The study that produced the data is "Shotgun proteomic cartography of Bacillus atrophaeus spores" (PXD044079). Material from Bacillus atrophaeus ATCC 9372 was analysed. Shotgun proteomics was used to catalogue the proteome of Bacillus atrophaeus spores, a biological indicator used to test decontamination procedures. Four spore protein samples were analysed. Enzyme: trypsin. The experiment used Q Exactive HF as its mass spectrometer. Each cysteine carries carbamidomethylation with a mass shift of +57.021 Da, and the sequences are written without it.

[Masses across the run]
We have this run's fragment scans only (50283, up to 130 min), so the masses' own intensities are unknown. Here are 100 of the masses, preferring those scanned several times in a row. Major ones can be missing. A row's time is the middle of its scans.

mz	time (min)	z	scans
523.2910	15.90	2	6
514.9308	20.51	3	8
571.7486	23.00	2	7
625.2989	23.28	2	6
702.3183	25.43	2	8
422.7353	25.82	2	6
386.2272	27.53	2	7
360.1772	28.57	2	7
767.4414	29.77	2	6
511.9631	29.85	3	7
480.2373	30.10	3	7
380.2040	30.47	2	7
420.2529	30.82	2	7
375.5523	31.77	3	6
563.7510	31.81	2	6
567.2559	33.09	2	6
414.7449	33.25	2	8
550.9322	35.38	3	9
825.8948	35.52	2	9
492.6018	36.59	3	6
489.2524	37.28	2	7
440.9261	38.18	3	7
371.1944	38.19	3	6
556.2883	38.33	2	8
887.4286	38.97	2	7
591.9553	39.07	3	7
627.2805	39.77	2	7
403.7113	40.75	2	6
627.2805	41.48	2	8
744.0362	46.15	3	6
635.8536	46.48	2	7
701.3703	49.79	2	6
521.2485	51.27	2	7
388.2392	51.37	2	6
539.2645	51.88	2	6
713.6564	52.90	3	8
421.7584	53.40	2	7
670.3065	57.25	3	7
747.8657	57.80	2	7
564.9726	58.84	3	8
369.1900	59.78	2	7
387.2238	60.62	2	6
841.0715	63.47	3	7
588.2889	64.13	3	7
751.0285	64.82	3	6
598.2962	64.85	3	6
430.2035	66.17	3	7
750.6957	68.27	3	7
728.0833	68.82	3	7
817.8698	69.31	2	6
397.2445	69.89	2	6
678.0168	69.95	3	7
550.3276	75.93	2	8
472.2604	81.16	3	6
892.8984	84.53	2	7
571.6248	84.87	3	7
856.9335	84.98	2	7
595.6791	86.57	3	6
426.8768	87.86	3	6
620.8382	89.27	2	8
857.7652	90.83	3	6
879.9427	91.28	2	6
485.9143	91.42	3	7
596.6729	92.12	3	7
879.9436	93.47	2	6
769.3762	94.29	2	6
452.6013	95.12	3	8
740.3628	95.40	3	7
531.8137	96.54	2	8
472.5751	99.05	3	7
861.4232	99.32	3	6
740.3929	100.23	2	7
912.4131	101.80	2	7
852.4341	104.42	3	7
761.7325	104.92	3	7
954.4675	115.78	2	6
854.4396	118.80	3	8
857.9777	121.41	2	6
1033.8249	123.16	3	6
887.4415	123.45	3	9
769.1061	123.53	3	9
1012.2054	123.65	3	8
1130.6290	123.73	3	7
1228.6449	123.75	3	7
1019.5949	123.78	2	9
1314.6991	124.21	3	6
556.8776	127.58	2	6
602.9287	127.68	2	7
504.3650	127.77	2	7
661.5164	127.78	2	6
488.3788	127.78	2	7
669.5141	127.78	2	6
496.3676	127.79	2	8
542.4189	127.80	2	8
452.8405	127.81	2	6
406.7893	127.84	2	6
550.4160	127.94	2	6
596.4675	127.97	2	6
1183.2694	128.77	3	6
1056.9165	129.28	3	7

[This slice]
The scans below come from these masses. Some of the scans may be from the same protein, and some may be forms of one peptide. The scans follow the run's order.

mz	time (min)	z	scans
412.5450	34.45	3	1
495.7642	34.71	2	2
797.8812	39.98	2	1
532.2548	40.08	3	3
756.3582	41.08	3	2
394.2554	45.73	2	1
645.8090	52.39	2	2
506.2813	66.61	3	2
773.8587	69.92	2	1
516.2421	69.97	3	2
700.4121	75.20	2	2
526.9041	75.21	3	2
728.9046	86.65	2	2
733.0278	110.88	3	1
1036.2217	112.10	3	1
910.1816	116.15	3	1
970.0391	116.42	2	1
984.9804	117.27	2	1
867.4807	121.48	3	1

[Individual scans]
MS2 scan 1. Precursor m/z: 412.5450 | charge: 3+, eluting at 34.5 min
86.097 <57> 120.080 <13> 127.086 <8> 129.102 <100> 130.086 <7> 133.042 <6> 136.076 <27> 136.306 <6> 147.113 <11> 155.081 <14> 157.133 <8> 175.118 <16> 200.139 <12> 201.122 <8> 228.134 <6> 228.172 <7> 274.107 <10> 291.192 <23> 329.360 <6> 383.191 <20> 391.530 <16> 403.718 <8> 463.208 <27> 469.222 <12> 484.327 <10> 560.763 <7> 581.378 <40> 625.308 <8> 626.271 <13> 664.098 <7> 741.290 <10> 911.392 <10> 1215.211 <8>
Candidate: VKPGLDYCQR [almost certain]
From: Acetyl-S-AcpK beta-ketothioester polyketide intermediate transferase (BATR1942_06380, A0ABM5LWW8)
Peak assignments:
- y1, 175.118
- y3, 463.208
- y4, 626.271
- y5, 741.290
- y7, 911.392
- b2, 228.172
- internal PGLD, 383.191
- imm. L/I, 86.097
- imm. C(cam), 133.042
- imm. Y, 136.076

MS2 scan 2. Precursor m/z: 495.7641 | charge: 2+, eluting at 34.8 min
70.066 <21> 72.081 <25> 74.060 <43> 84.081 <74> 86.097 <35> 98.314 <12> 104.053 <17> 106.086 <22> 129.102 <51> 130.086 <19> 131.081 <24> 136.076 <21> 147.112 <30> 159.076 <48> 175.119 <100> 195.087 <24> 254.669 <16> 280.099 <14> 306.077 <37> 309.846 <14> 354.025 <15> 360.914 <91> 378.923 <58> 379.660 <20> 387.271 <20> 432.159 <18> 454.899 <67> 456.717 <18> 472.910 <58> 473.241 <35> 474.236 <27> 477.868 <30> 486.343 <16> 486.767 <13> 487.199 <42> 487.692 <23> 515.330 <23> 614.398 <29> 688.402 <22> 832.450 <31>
Candidate: TGGSSDVVIR [almost certain]
From: Spore germination receptor subunit (BATR1942_20530, A0ABM5M4D5)
Peak assignments:
- y1, 175.119
- y3, 387.271
- y4, 486.343
- y6, 688.402
- y8, 832.450
- b2, 159.076
- a1, 74.060
- a2, 131.081
- precursor-H2O++, 486.767
- imm. V, 72.081
- imm. L/I, 86.097

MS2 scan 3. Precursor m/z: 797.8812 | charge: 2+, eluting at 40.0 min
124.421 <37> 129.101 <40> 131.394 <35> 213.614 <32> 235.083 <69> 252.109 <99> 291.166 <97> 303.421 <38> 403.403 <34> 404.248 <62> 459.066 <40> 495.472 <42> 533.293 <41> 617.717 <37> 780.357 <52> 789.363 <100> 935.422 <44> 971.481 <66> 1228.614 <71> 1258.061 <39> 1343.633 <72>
Candidate: NHDKEFYQEIGSK [almost certain]
From: General stress protein (BATR1942_20930, A0ABM5M4H7)
Peak assignments:
- y3, 291.166
- y4, 404.248
- y5, 533.293
- y8, 971.481
- y10, 1228.614
- y11, 1343.633
- b2, 252.109
- y1-H2O, 129.101
- b2-NH3, 235.083
- precursor-NH3++, 789.363

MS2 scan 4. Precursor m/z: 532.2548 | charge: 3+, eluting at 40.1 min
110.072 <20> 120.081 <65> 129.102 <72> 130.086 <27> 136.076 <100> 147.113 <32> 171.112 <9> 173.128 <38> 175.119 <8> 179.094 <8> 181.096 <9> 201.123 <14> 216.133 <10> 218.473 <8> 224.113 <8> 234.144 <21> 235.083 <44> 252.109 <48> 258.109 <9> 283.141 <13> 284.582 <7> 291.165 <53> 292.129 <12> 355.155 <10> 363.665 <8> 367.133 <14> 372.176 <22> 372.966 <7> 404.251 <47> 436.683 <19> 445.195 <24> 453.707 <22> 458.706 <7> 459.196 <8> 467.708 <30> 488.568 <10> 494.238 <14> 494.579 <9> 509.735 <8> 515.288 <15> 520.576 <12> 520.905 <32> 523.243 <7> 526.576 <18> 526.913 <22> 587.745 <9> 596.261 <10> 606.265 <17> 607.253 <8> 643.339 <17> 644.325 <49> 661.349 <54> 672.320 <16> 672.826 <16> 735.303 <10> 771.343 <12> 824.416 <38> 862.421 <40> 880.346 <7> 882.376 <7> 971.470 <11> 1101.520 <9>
The same neutral mass as scan 3, in a different charge state and at about the same time. Shared peaks include that scan's b2, y3, y4 and y8.
Candidate: NHDKEFYQEIGSK [almost certain]
From: General stress protein (BATR1942_20930, A0ABM5M4H7)
Peak assignments:
- y1, 147.113
- y2, 234.144
- y3, 291.165
- y4, 404.251
- y6, 661.349
- y7, 824.416
- y8, 971.470
- y11++, 672.320
- y12+++, 494.238
- b2, 252.109
- b3, 367.133
- b6, 771.343
- b7++, 467.708
- b9++, 596.261
- y1-H2O, 129.102
- y1-NH3, 130.086
- y2-H2O, 216.133
- y5-H2O, 515.288
- y6-H2O, 643.339
- y6-NH3, 644.325
- b2-NH3, 235.083
- b5-H2O, 606.265
- b5-NH3, 607.253
- b7-H2O++, 458.706
- b7-NH3++, 459.196
- b9-NH3++, 587.745
- a2, 224.113
- precursor-NH3+++, 526.576
- internal IG, 171.112
- internal QE, 258.109
- internal YQ, 292.129
- imm. H, 110.072
- imm. F, 120.081
- imm. Y, 136.076
- precursor-NH3+++ isotope, 526.913
- y11++ isotope, 672.826

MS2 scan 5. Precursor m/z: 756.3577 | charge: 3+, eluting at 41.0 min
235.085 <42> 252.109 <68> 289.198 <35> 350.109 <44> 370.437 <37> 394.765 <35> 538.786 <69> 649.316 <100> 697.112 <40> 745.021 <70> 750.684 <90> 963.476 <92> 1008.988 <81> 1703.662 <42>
Candidate: NHDKEFYQEIGEKGGEATSK [about even]
From: General stress protein (BATR1942_20930, A0ABM5M4H7), if the peptide is right
Peak assignments:
- y7, 649.316
- y10, 963.476
- y11++, 538.786
- b2, 252.109
- b2-NH3, 235.085
- b3-NH3, 350.109
- precursor-NH3+++, 750.684

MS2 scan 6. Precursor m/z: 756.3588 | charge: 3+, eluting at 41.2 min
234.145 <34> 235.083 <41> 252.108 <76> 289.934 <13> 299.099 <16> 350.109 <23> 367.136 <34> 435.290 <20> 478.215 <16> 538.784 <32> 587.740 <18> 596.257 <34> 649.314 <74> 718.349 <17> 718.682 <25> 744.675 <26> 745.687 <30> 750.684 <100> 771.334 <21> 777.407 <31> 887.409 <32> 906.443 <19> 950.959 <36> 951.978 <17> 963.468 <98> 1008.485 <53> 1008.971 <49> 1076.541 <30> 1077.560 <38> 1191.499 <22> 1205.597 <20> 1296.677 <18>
Candidate: NHDKEFYQEIGEKGGEATSK [almost certain]
From: General stress protein (BATR1942_20930, A0ABM5M4H7)
Peak assignments:
- y2, 234.145
- y7, 649.314
- y8, 777.407
- y9, 906.443
- y10, 963.468
- y11, 1076.541
- y11++, 538.784
- y12, 1205.597
- y17++, 950.959
- y18++, 1008.485
- b2, 252.108
- b3, 367.136
- b6, 771.334
- b9, 1191.499
- b9++, 596.257
- b2-NH3, 235.083
- b3-NH3, 350.109
- b9-NH3++, 587.740
- precursor-NH3+++, 750.684

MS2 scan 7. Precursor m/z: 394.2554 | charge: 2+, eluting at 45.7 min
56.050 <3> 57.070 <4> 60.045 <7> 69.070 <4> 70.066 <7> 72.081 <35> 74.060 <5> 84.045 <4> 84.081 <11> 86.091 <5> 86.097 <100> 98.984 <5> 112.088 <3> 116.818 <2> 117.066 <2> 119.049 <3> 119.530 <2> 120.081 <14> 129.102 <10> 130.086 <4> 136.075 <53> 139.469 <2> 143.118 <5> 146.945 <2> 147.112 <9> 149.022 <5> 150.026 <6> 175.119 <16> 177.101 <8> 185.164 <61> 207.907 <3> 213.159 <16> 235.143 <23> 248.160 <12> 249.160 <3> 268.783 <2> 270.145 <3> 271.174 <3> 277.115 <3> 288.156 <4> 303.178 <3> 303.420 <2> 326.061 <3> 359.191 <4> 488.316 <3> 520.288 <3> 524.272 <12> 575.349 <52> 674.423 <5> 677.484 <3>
Candidate: IVSTVLR [highly likely]
From: Putative competence-damage inducible protein (cinA, A0ABM5LWH1)
Peak assignments:
- y1, 175.119
- y4, 488.316
- y5, 575.349
- y6, 674.423
- b2, 213.159
- y2-NH3, 271.174
- a2, 185.164
- internal VST-H2O, 270.145
- internal VST, 288.156
- imm. S, 60.045
- imm. V, 72.081
- imm. T, 74.060
- imm. L/I, 86.097
- imm. R-NH3, 112.088

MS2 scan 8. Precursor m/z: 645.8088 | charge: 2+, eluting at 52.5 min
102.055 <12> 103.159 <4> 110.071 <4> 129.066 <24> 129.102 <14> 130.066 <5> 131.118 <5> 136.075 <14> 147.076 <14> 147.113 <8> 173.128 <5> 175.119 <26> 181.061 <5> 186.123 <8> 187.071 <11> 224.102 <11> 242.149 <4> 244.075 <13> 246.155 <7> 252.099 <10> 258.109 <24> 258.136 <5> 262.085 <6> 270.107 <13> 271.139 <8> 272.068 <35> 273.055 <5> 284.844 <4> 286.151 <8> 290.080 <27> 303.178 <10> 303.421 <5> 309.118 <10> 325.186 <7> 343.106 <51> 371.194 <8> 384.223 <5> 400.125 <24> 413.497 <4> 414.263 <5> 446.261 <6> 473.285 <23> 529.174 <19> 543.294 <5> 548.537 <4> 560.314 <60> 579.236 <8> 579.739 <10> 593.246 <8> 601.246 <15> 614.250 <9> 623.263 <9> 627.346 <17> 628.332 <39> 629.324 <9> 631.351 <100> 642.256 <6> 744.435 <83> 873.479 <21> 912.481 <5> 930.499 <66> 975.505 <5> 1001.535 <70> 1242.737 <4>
Candidate: ECAGELASGIQR [almost certain]
From: Putative competence-damage inducible protein (cinA, A0ABM5LWH1)
Peak assignments:
- y1, 175.119
- y2, 303.178
- y4, 473.285
- y5, 560.314
- y6, 631.351
- y7, 744.435
- y8, 873.479
- y9, 930.499
- y10, 1001.535
- b2, 290.080
- y2-NH3, 286.151
- y9-H2O, 912.481
- b2-H2O, 272.068
- b3-H2O, 343.106
- b4-H2O, 400.125
- b5-H2O, 529.174
- b6-H2O, 642.256
- a1, 102.055
- a2, 262.085
- internal AG, 129.066
- internal GE, 187.071
- internal IQ, 242.149
- internal AGE, 258.109
- internal AGEL, 371.194

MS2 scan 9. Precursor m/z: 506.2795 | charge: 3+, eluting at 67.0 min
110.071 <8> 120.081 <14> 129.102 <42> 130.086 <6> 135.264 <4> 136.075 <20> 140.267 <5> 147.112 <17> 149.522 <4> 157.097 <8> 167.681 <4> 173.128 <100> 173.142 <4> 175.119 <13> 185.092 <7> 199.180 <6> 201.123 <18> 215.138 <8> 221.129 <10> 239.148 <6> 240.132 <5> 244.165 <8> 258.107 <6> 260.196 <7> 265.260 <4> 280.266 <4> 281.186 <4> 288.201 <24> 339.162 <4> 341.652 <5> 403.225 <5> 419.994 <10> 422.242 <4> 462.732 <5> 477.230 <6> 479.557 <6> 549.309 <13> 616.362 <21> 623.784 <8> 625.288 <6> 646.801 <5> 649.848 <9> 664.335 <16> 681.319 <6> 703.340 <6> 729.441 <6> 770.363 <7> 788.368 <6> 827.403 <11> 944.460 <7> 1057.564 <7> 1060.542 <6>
Candidate: SLQKDDTIEQVLK [almost certain]
From: Spore germination receptor subunit (BATR1942_20530, A0ABM5M4D5)
Peak assignments:
- y1, 147.112
- y2, 260.196
- y4++, 244.165
- y5, 616.362
- y6, 729.441
- y9, 1060.542
- b2, 201.123
- b7, 788.368
- y1-H2O, 129.102
- y1-NH3, 130.086
- y11-H2O++, 649.848
- b7-H2O, 770.363
- a2, 173.128

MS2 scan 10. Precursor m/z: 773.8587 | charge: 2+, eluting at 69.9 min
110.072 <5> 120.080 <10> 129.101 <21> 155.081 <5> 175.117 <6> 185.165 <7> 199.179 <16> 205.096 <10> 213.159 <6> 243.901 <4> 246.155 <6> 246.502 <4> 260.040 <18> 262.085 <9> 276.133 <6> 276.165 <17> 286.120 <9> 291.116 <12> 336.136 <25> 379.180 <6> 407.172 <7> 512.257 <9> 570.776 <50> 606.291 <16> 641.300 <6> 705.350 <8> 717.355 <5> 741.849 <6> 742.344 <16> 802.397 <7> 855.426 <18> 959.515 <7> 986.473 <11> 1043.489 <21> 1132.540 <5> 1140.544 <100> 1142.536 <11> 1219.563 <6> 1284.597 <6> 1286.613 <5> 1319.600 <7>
Candidate: FGMAPGMLTEHEAR [almost certain]
From: Putative competence-damage inducible protein (cinA, A0ABM5LWH1)
Peak assignments:
- y1, 175.117
- y2, 246.155
- y4, 512.257
- y5, 641.300
- y6, 742.344
- y7, 855.426
- y8, 986.473
- y9, 1043.489
- y10, 1140.544
- y10++, 570.776
- y11++, 606.291
- b2, 205.096
- b3, 336.136
- b4, 407.172
- a4, 379.180
- internal PG, 155.081
- internal PGM, 286.120
- imm. H, 110.072
- imm. F, 120.080

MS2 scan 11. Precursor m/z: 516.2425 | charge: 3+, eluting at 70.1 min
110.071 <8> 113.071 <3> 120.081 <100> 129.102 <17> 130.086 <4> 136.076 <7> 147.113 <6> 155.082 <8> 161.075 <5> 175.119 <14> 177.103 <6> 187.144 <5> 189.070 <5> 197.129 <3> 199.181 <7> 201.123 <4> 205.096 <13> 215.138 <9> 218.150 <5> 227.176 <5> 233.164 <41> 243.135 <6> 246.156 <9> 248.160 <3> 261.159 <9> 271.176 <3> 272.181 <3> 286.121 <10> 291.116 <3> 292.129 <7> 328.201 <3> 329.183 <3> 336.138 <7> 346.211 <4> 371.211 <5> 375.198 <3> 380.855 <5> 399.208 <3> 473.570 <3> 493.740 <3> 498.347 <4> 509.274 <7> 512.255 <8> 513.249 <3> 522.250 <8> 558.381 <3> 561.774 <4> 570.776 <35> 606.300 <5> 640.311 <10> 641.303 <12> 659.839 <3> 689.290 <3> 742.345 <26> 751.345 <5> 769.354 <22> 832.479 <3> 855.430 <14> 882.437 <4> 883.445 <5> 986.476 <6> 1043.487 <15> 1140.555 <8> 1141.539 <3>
Same neutral mass as scan 10, at another charge and at about the same time. Recurring here: scan 10's y5, y6, y7, y8, y9, y10, y10++ and y11++.
Candidate: FGMAPGMLTEHEAR [almost certain]
From: Putative competence-damage inducible protein (cinA, A0ABM5LWH1)
Peak assignments:
- y1, 175.119
- y2, 246.156
- y3, 375.198
- y4, 512.255
- y5, 641.303
- y6, 742.345
- y7, 855.430
- y8, 986.476
- y8++, 493.740
- y9, 1043.487
- y9++, 522.250
- y10, 1140.555
- y10++, 570.776
- y11++, 606.300
- b2, 205.096
- b3, 336.138
- y9-H2O++, 513.249
- y10-H2O++, 561.774
- a2, 177.103
- internal PG, 155.082
- internal GM-CO, 161.075
- internal LT-CO, 187.144
- internal GM, 189.070
- internal LT-H2O, 197.129
- internal LT, 215.138
- internal PGM, 286.121
- internal PGML, 399.208
- imm. H, 110.071
- imm. F, 120.081

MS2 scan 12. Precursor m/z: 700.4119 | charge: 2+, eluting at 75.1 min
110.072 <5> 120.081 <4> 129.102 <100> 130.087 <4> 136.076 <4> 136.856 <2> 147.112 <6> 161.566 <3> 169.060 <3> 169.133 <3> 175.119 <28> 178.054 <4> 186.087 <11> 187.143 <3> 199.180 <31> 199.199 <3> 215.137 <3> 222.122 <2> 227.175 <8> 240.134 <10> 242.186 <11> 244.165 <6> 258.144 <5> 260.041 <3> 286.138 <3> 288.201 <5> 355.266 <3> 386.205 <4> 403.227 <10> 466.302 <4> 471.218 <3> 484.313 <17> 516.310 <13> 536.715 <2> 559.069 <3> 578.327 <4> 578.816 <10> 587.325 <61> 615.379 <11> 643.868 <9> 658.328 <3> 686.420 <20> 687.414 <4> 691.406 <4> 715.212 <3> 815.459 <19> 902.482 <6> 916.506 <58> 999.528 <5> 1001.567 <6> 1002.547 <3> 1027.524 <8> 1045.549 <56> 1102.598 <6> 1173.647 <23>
Candidate: LLKETEAVILDR [almost certain]
From: Putative competence-damage inducible protein (cinA, A0ABM5LWH1)
Peak assignments:
- y1, 175.119
- y3, 403.227
- y4, 516.310
- y5, 615.379
- y6, 686.420
- y7, 815.459
- y8, 916.506
- y9, 1045.549
- y10, 1173.647
- y10++, 587.325
- y11++, 643.868
- b2, 227.175
- b3, 355.266
- b4, 484.313
- y3-NH3, 386.205
- y9-H2O, 1027.524
- y10-H2O++, 578.327
- y10-NH3++, 578.816
- b4-H2O, 466.302
- a2, 199.180
- precursor-H2O++, 691.406
- internal KE-H2O, 240.134
- internal LK, 242.186
- internal KE, 258.144

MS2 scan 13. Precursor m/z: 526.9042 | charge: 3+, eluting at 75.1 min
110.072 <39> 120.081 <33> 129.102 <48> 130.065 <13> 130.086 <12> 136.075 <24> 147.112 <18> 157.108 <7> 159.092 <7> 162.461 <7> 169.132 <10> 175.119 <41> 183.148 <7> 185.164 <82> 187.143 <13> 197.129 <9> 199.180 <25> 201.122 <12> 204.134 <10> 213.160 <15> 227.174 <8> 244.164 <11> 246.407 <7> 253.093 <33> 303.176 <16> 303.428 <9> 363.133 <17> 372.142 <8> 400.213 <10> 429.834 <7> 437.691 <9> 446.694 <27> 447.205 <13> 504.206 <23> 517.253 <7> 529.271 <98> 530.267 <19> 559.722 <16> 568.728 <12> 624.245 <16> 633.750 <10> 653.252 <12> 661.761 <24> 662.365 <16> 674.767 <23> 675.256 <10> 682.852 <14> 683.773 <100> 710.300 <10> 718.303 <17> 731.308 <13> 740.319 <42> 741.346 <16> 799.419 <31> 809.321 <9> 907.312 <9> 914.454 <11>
Candidate: unknown

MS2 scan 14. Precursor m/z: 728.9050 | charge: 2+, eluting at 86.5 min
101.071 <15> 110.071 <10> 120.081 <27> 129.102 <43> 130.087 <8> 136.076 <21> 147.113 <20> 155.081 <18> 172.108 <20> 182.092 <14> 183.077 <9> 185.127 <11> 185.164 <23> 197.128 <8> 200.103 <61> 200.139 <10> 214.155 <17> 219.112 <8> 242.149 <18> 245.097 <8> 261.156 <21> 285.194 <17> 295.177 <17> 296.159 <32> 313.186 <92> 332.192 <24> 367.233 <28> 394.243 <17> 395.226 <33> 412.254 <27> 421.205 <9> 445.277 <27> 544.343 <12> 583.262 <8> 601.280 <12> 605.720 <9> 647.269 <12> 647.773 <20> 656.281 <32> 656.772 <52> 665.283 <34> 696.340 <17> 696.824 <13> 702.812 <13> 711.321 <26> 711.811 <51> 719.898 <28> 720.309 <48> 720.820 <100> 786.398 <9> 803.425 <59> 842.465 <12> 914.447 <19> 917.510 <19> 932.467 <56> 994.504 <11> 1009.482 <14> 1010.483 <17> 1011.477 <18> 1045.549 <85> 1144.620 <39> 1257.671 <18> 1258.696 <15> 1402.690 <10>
Candidate: QALVIEGSDVLANK [almost certain]
From: Putative competence-damage inducible protein (cinA, A0ABM5LWH1)
Peak assignments:
- y1, 147.113
- y2, 261.156
- y3, 332.192
- y4, 445.277
- y5, 544.343
- y8, 803.425
- y9, 932.467
- y10, 1045.549
- y11, 1144.620
- b2, 200.103
- b3, 313.186
- b4, 412.254
- y1-H2O, 129.102
- y1-NH3, 130.087
- y8-NH3, 786.398
- y9-H2O, 914.447
- b2-H2O, 182.092
- b2-NH3, 183.077
- b3-H2O, 295.177
- b3-NH3, 296.159
- b4-H2O, 394.243
- b4-NH3, 395.226
- a1, 101.071
- a2, 172.108
- a3, 285.194
- precursor-H2O++, 719.898
- internal AL, 185.127

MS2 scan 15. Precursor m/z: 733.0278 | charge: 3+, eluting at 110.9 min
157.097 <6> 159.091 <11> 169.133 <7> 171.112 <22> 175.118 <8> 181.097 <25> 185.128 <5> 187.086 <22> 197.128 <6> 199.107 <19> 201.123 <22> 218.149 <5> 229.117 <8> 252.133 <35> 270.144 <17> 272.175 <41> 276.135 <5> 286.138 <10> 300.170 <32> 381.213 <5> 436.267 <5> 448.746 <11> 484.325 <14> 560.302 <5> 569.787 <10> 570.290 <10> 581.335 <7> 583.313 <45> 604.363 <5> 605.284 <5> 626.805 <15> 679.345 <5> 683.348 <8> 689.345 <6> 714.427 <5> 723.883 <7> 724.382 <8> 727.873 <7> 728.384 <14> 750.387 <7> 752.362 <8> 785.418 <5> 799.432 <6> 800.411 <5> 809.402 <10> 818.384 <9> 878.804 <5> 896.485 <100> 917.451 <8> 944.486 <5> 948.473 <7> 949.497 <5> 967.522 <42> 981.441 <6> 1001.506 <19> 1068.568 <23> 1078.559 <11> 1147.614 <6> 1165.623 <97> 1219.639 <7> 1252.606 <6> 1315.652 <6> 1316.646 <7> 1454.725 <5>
Candidate: VGEFFYGYDDTSLVKELSK [highly likely]
From: Putative competence-damage inducible protein (cinA, A0ABM5LWH1)
Peak assignments:
- y5, 604.363
- y13, 1454.725
- y13++, 727.873
- y14++, 809.402
- b2, 157.097
- b3, 286.138
- y14-H2O++, 800.411

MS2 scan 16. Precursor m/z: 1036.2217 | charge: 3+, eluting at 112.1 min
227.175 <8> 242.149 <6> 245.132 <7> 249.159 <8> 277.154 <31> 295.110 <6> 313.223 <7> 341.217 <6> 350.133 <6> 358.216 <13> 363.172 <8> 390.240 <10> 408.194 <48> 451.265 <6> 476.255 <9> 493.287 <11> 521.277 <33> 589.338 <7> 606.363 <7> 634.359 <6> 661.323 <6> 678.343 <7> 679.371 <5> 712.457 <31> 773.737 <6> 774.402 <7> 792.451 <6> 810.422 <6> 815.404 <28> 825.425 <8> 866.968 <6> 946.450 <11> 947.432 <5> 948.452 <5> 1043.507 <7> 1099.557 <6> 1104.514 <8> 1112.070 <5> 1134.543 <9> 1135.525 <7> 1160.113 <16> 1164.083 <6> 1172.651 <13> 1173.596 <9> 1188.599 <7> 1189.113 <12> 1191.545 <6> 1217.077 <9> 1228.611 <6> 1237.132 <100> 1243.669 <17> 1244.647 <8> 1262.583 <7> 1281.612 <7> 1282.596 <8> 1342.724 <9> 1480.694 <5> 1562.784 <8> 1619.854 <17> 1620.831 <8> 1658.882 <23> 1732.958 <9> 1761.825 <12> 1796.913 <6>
Candidate: LYMLLPGPPSELHPMFENEAKPLLLEK [highly likely]
From: Putative competence-damage inducible protein (cinA, A0ABM5LWH1)
Peak assignments:
- y6, 712.457
- y14, 1658.882
- y20++, 1160.113
- y21++, 1188.599
- y22++, 1237.132
- b2, 277.154
- b3, 408.194
- b4, 521.277
- b5, 634.359
- y22-NH3++, 1228.611
- a2, 249.159
- a4, 493.287
- a5, 606.363
- internal LL, 227.175
- internal ML, 245.132
- internal YM, 295.110
- internal MLL, 358.216
Likely also present: AIGVLGGYVAGSHVLIDYLR, charge 2, m/z 1037.08; its peaks: b3 242.149, b4 341.217, y3 451.265, y5 679.371, y11 1243.669, y15 1619.854

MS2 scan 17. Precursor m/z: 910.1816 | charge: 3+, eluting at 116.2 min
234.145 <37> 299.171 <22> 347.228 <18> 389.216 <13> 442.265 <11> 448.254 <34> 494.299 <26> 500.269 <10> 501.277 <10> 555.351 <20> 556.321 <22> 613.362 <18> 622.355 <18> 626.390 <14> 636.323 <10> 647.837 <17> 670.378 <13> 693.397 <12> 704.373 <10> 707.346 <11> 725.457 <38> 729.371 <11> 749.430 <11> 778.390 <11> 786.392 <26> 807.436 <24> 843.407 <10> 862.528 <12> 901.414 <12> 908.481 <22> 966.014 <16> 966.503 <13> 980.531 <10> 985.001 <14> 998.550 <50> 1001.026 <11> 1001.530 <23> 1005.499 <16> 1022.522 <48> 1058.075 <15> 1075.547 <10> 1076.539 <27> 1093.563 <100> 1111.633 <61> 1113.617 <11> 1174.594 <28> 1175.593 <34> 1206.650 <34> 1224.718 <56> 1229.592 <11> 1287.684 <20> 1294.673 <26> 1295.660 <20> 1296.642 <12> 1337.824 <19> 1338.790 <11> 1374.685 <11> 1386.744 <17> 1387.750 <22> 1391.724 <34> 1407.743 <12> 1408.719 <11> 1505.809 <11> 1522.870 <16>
Candidate: KAEIIAVGSELLLGQIANTNAQFISK [almost certain]
From: Putative competence-damage inducible protein (cinA, A0ABM5LWH1)
Peak assignments:
- y2, 234.145
- y3, 347.228
- y4, 494.299
- y5, 622.355
- y6, 693.397
- y7, 807.436
- y8, 908.481
- y9, 1022.522
- y10, 1093.563
- y11, 1206.650
- y13, 1391.724
- b4, 442.265
- b5, 555.351
- b6, 626.390
- b7, 725.457
- b10, 998.550
- b11, 1111.633
- b11++, 556.321
- b12, 1224.718
- b15, 1522.870
- y9-NH3, 1005.499
- y10-H2O, 1075.547
- y10-NH3, 1076.539
- y13-NH3, 1374.685
- b10-H2O, 980.531
- internal LGQ, 299.171
- internal QFI, 389.216

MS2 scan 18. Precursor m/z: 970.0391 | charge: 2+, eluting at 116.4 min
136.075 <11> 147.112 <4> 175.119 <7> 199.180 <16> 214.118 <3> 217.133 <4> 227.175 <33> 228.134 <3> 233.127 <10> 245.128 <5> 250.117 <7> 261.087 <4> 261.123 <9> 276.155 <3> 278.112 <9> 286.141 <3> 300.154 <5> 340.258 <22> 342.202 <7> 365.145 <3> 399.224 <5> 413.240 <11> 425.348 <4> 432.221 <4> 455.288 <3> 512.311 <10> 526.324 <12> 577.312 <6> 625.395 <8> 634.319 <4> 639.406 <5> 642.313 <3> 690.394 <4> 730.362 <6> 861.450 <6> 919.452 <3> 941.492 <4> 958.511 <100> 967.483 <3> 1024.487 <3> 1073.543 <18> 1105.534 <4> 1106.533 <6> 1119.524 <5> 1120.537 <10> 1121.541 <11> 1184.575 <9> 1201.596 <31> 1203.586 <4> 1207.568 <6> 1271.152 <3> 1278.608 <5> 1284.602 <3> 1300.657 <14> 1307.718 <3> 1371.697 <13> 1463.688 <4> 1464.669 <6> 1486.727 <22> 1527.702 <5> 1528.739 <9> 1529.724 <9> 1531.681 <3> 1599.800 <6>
Candidate: LLLIDAVQDPGNLGTMIR [almost certain]
From: RNA methylase (BATR1942_12085, A0ABN3ZEY7)
Peak assignments:
- y1, 175.119
- y5, 577.312
- y6, 690.394
- y8, 861.450
- y9, 958.511
- y10, 1073.543
- y11, 1201.596
- y12, 1300.657
- y13, 1371.697
- y14, 1486.727
- y15, 1599.800
- b2, 227.175
- b3, 340.258
- b6, 639.406
- y9-NH3, 941.492
- y11-NH3, 1184.575
- a2, 199.180
- internal VQ, 228.134
- internal DAV, 286.141
- internal IDA, 300.154
- internal LID, 342.202
- internal IDAV, 399.224
- internal LIDA, 413.240
- internal LLID, 455.288

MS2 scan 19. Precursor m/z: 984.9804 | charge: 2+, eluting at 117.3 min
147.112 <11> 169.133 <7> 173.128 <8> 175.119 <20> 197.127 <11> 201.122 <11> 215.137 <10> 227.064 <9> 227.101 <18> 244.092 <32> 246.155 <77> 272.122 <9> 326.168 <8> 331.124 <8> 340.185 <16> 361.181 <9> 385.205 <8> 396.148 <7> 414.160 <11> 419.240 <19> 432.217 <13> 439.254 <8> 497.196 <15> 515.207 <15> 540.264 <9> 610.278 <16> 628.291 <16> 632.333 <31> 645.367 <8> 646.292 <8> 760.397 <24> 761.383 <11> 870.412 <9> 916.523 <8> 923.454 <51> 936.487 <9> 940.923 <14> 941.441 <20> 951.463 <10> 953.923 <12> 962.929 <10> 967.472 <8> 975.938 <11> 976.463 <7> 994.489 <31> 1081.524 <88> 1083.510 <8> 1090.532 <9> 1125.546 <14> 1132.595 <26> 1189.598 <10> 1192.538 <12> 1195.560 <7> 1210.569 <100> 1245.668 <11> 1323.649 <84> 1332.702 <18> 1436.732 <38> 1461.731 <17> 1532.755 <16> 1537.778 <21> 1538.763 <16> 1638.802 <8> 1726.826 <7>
Candidate: DQSTTLLESAYQSIADAR [almost certain]
From: DUF2564 family protein (BATR1942_08825, A0ABM5LXV0)
Peak assignments:
- y1, 175.119
- y2, 246.155
- y3, 361.181
- y4, 432.217
- y6, 632.333
- y7, 760.397
- y8, 923.454
- y9, 994.489
- y10, 1081.524
- y11, 1210.569
- y12, 1323.649
- y13, 1436.732
- y14, 1537.778
- b2, 244.092
- b3, 331.124
- b2-NH3, 227.064
- b4-H2O, 414.160
- b5-H2O, 515.207
- b6-H2O, 628.291
- b8-H2O, 870.412
- b11-NH3, 1192.538
- precursor-NH3++, 976.463
- internal SI-CO, 173.128
- internal TL-H2O, 197.127
- internal SI, 201.122
- internal TL, 215.137

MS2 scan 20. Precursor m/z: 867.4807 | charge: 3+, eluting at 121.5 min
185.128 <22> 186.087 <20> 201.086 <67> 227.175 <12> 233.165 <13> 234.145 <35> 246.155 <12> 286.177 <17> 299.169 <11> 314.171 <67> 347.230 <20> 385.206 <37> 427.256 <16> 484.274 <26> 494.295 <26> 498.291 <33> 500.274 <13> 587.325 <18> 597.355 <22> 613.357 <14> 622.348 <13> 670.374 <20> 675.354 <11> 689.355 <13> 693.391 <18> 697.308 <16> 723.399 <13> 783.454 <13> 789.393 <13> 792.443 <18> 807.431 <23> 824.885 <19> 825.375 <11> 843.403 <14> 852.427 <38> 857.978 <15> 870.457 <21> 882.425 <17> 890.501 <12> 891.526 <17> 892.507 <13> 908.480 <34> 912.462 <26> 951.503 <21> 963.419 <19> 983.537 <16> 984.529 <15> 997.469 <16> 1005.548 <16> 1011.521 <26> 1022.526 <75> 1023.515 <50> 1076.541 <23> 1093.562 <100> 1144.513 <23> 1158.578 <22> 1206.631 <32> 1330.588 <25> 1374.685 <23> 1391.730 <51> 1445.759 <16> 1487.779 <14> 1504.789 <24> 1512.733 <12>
Compared with scan 17, this peptide measures about 128.10 Da lighter. The peaks in common include scan 17's y5, y6, y7, y8, y9, y10, y11 and y13. Shifted by that mass: scan 17's b4 to 314.171 (b3 here), b5 to 427.256 (b4 here), b6 to 498.291 (b5 here), b7 to 597.355 (b6 here), b10 to 870.457 (b9 here).
Candidate: AEIIAVGSELLLGQIANTNAQFISK [almost certain]
From: Putative competence-damage inducible protein (cinA, A0ABM5LWH1)
Peak assignments:
- y2, 234.145
- y3, 347.230
- y4, 494.295
- y5, 622.348
- y6, 693.391
- y7, 807.431
- y8, 908.480
- y9, 1022.526
- y10, 1093.562
- y11, 1206.631
- y13, 1391.730
- y14, 1504.789
- b2, 201.086
- b3, 314.171
- b4, 427.256
- b5, 498.291
- b6, 597.355
- b9, 870.457
- b10, 983.537
- y10-NH3, 1076.541
- y13-NH3, 1374.685
- y14-NH3, 1487.779
- b8-H2O, 723.399
- a3, 286.177
- internal IA, 185.128
- internal GQ, 186.087
- internal II, 227.175
- internal LGQ, 299.169

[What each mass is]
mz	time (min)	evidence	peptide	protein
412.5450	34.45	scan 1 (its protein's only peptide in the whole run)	VKPGLDYCQR	Acetyl-S-AcpK beta-ketothioester polyketide intermediate transferase (A0ABM5LWW8) (rests on one peptide)
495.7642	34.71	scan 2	TGGSSDVVIR	Spore germination receptor subunit (A0ABM5M4D5)
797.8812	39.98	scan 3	NHDKEFYQEIGSK	General stress protein (A0ABM5M4H7)
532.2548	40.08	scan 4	NHDKEFYQEIGSK	General stress protein (A0ABM5M4H7)
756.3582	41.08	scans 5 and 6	NHDKEFYQEIGEKGGEATSK	General stress protein (A0ABM5M4H7)
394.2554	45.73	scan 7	IVSTVLR	cinA
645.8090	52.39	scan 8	ECAGELASGIQR	cinA
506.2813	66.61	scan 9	SLQKDDTIEQVLK	Spore germination receptor subunit (A0ABM5M4D5)
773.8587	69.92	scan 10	FGMAPGMLTEHEAR	cinA
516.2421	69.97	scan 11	FGMAPGMLTEHEAR	cinA
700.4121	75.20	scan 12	LLKETEAVILDR	cinA
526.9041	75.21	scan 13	unassigned	-
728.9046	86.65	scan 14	QALVIEGSDVLANK	cinA
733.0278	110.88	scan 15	VGEFFYGYDDTSLVKELSK	cinA
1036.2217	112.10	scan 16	LYMLLPGPPSELHPMFENEAKPLLLEK	cinA
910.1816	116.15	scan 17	KAEIIAVGSELLLGQIANTNAQFISK	cinA
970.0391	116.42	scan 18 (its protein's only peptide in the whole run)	LLLIDAVQDPGNLGTMIR	RNA methylase (A0ABN3ZEY7) (rests on one peptide)
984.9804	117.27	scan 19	DQSTTLLESAYQSIADAR	DUF2564 family protein (A0ABM5LXV0)
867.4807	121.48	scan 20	AEIIAVGSELLLGQIANTNAQFISK	cinA

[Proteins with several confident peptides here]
- Scans 2 and 9: 2 peptides of Spore germination receptor subunit (BATR1942_20530, A0ABM5M4D5). These scans cover residues 56-65 and 104-116 of its 549 residues.
- Scans 3, 4 and 6: 2 peptides of General stress protein (BATR1942_20930, A0ABM5M4H7). These scans cover residues 23-55 of its 64 residues. Scan 5 may belong here too.
- Scans 7, 8, 10, 11, 12, 14, 15, 16, 17 and 20: 9 peptides of Putative competence-damage inducible protein (cinA, A0ABM5LWH1). These scans cover residues 6-31, 121-175, 182-188, 239-269 and 335-346 of its 416 residues.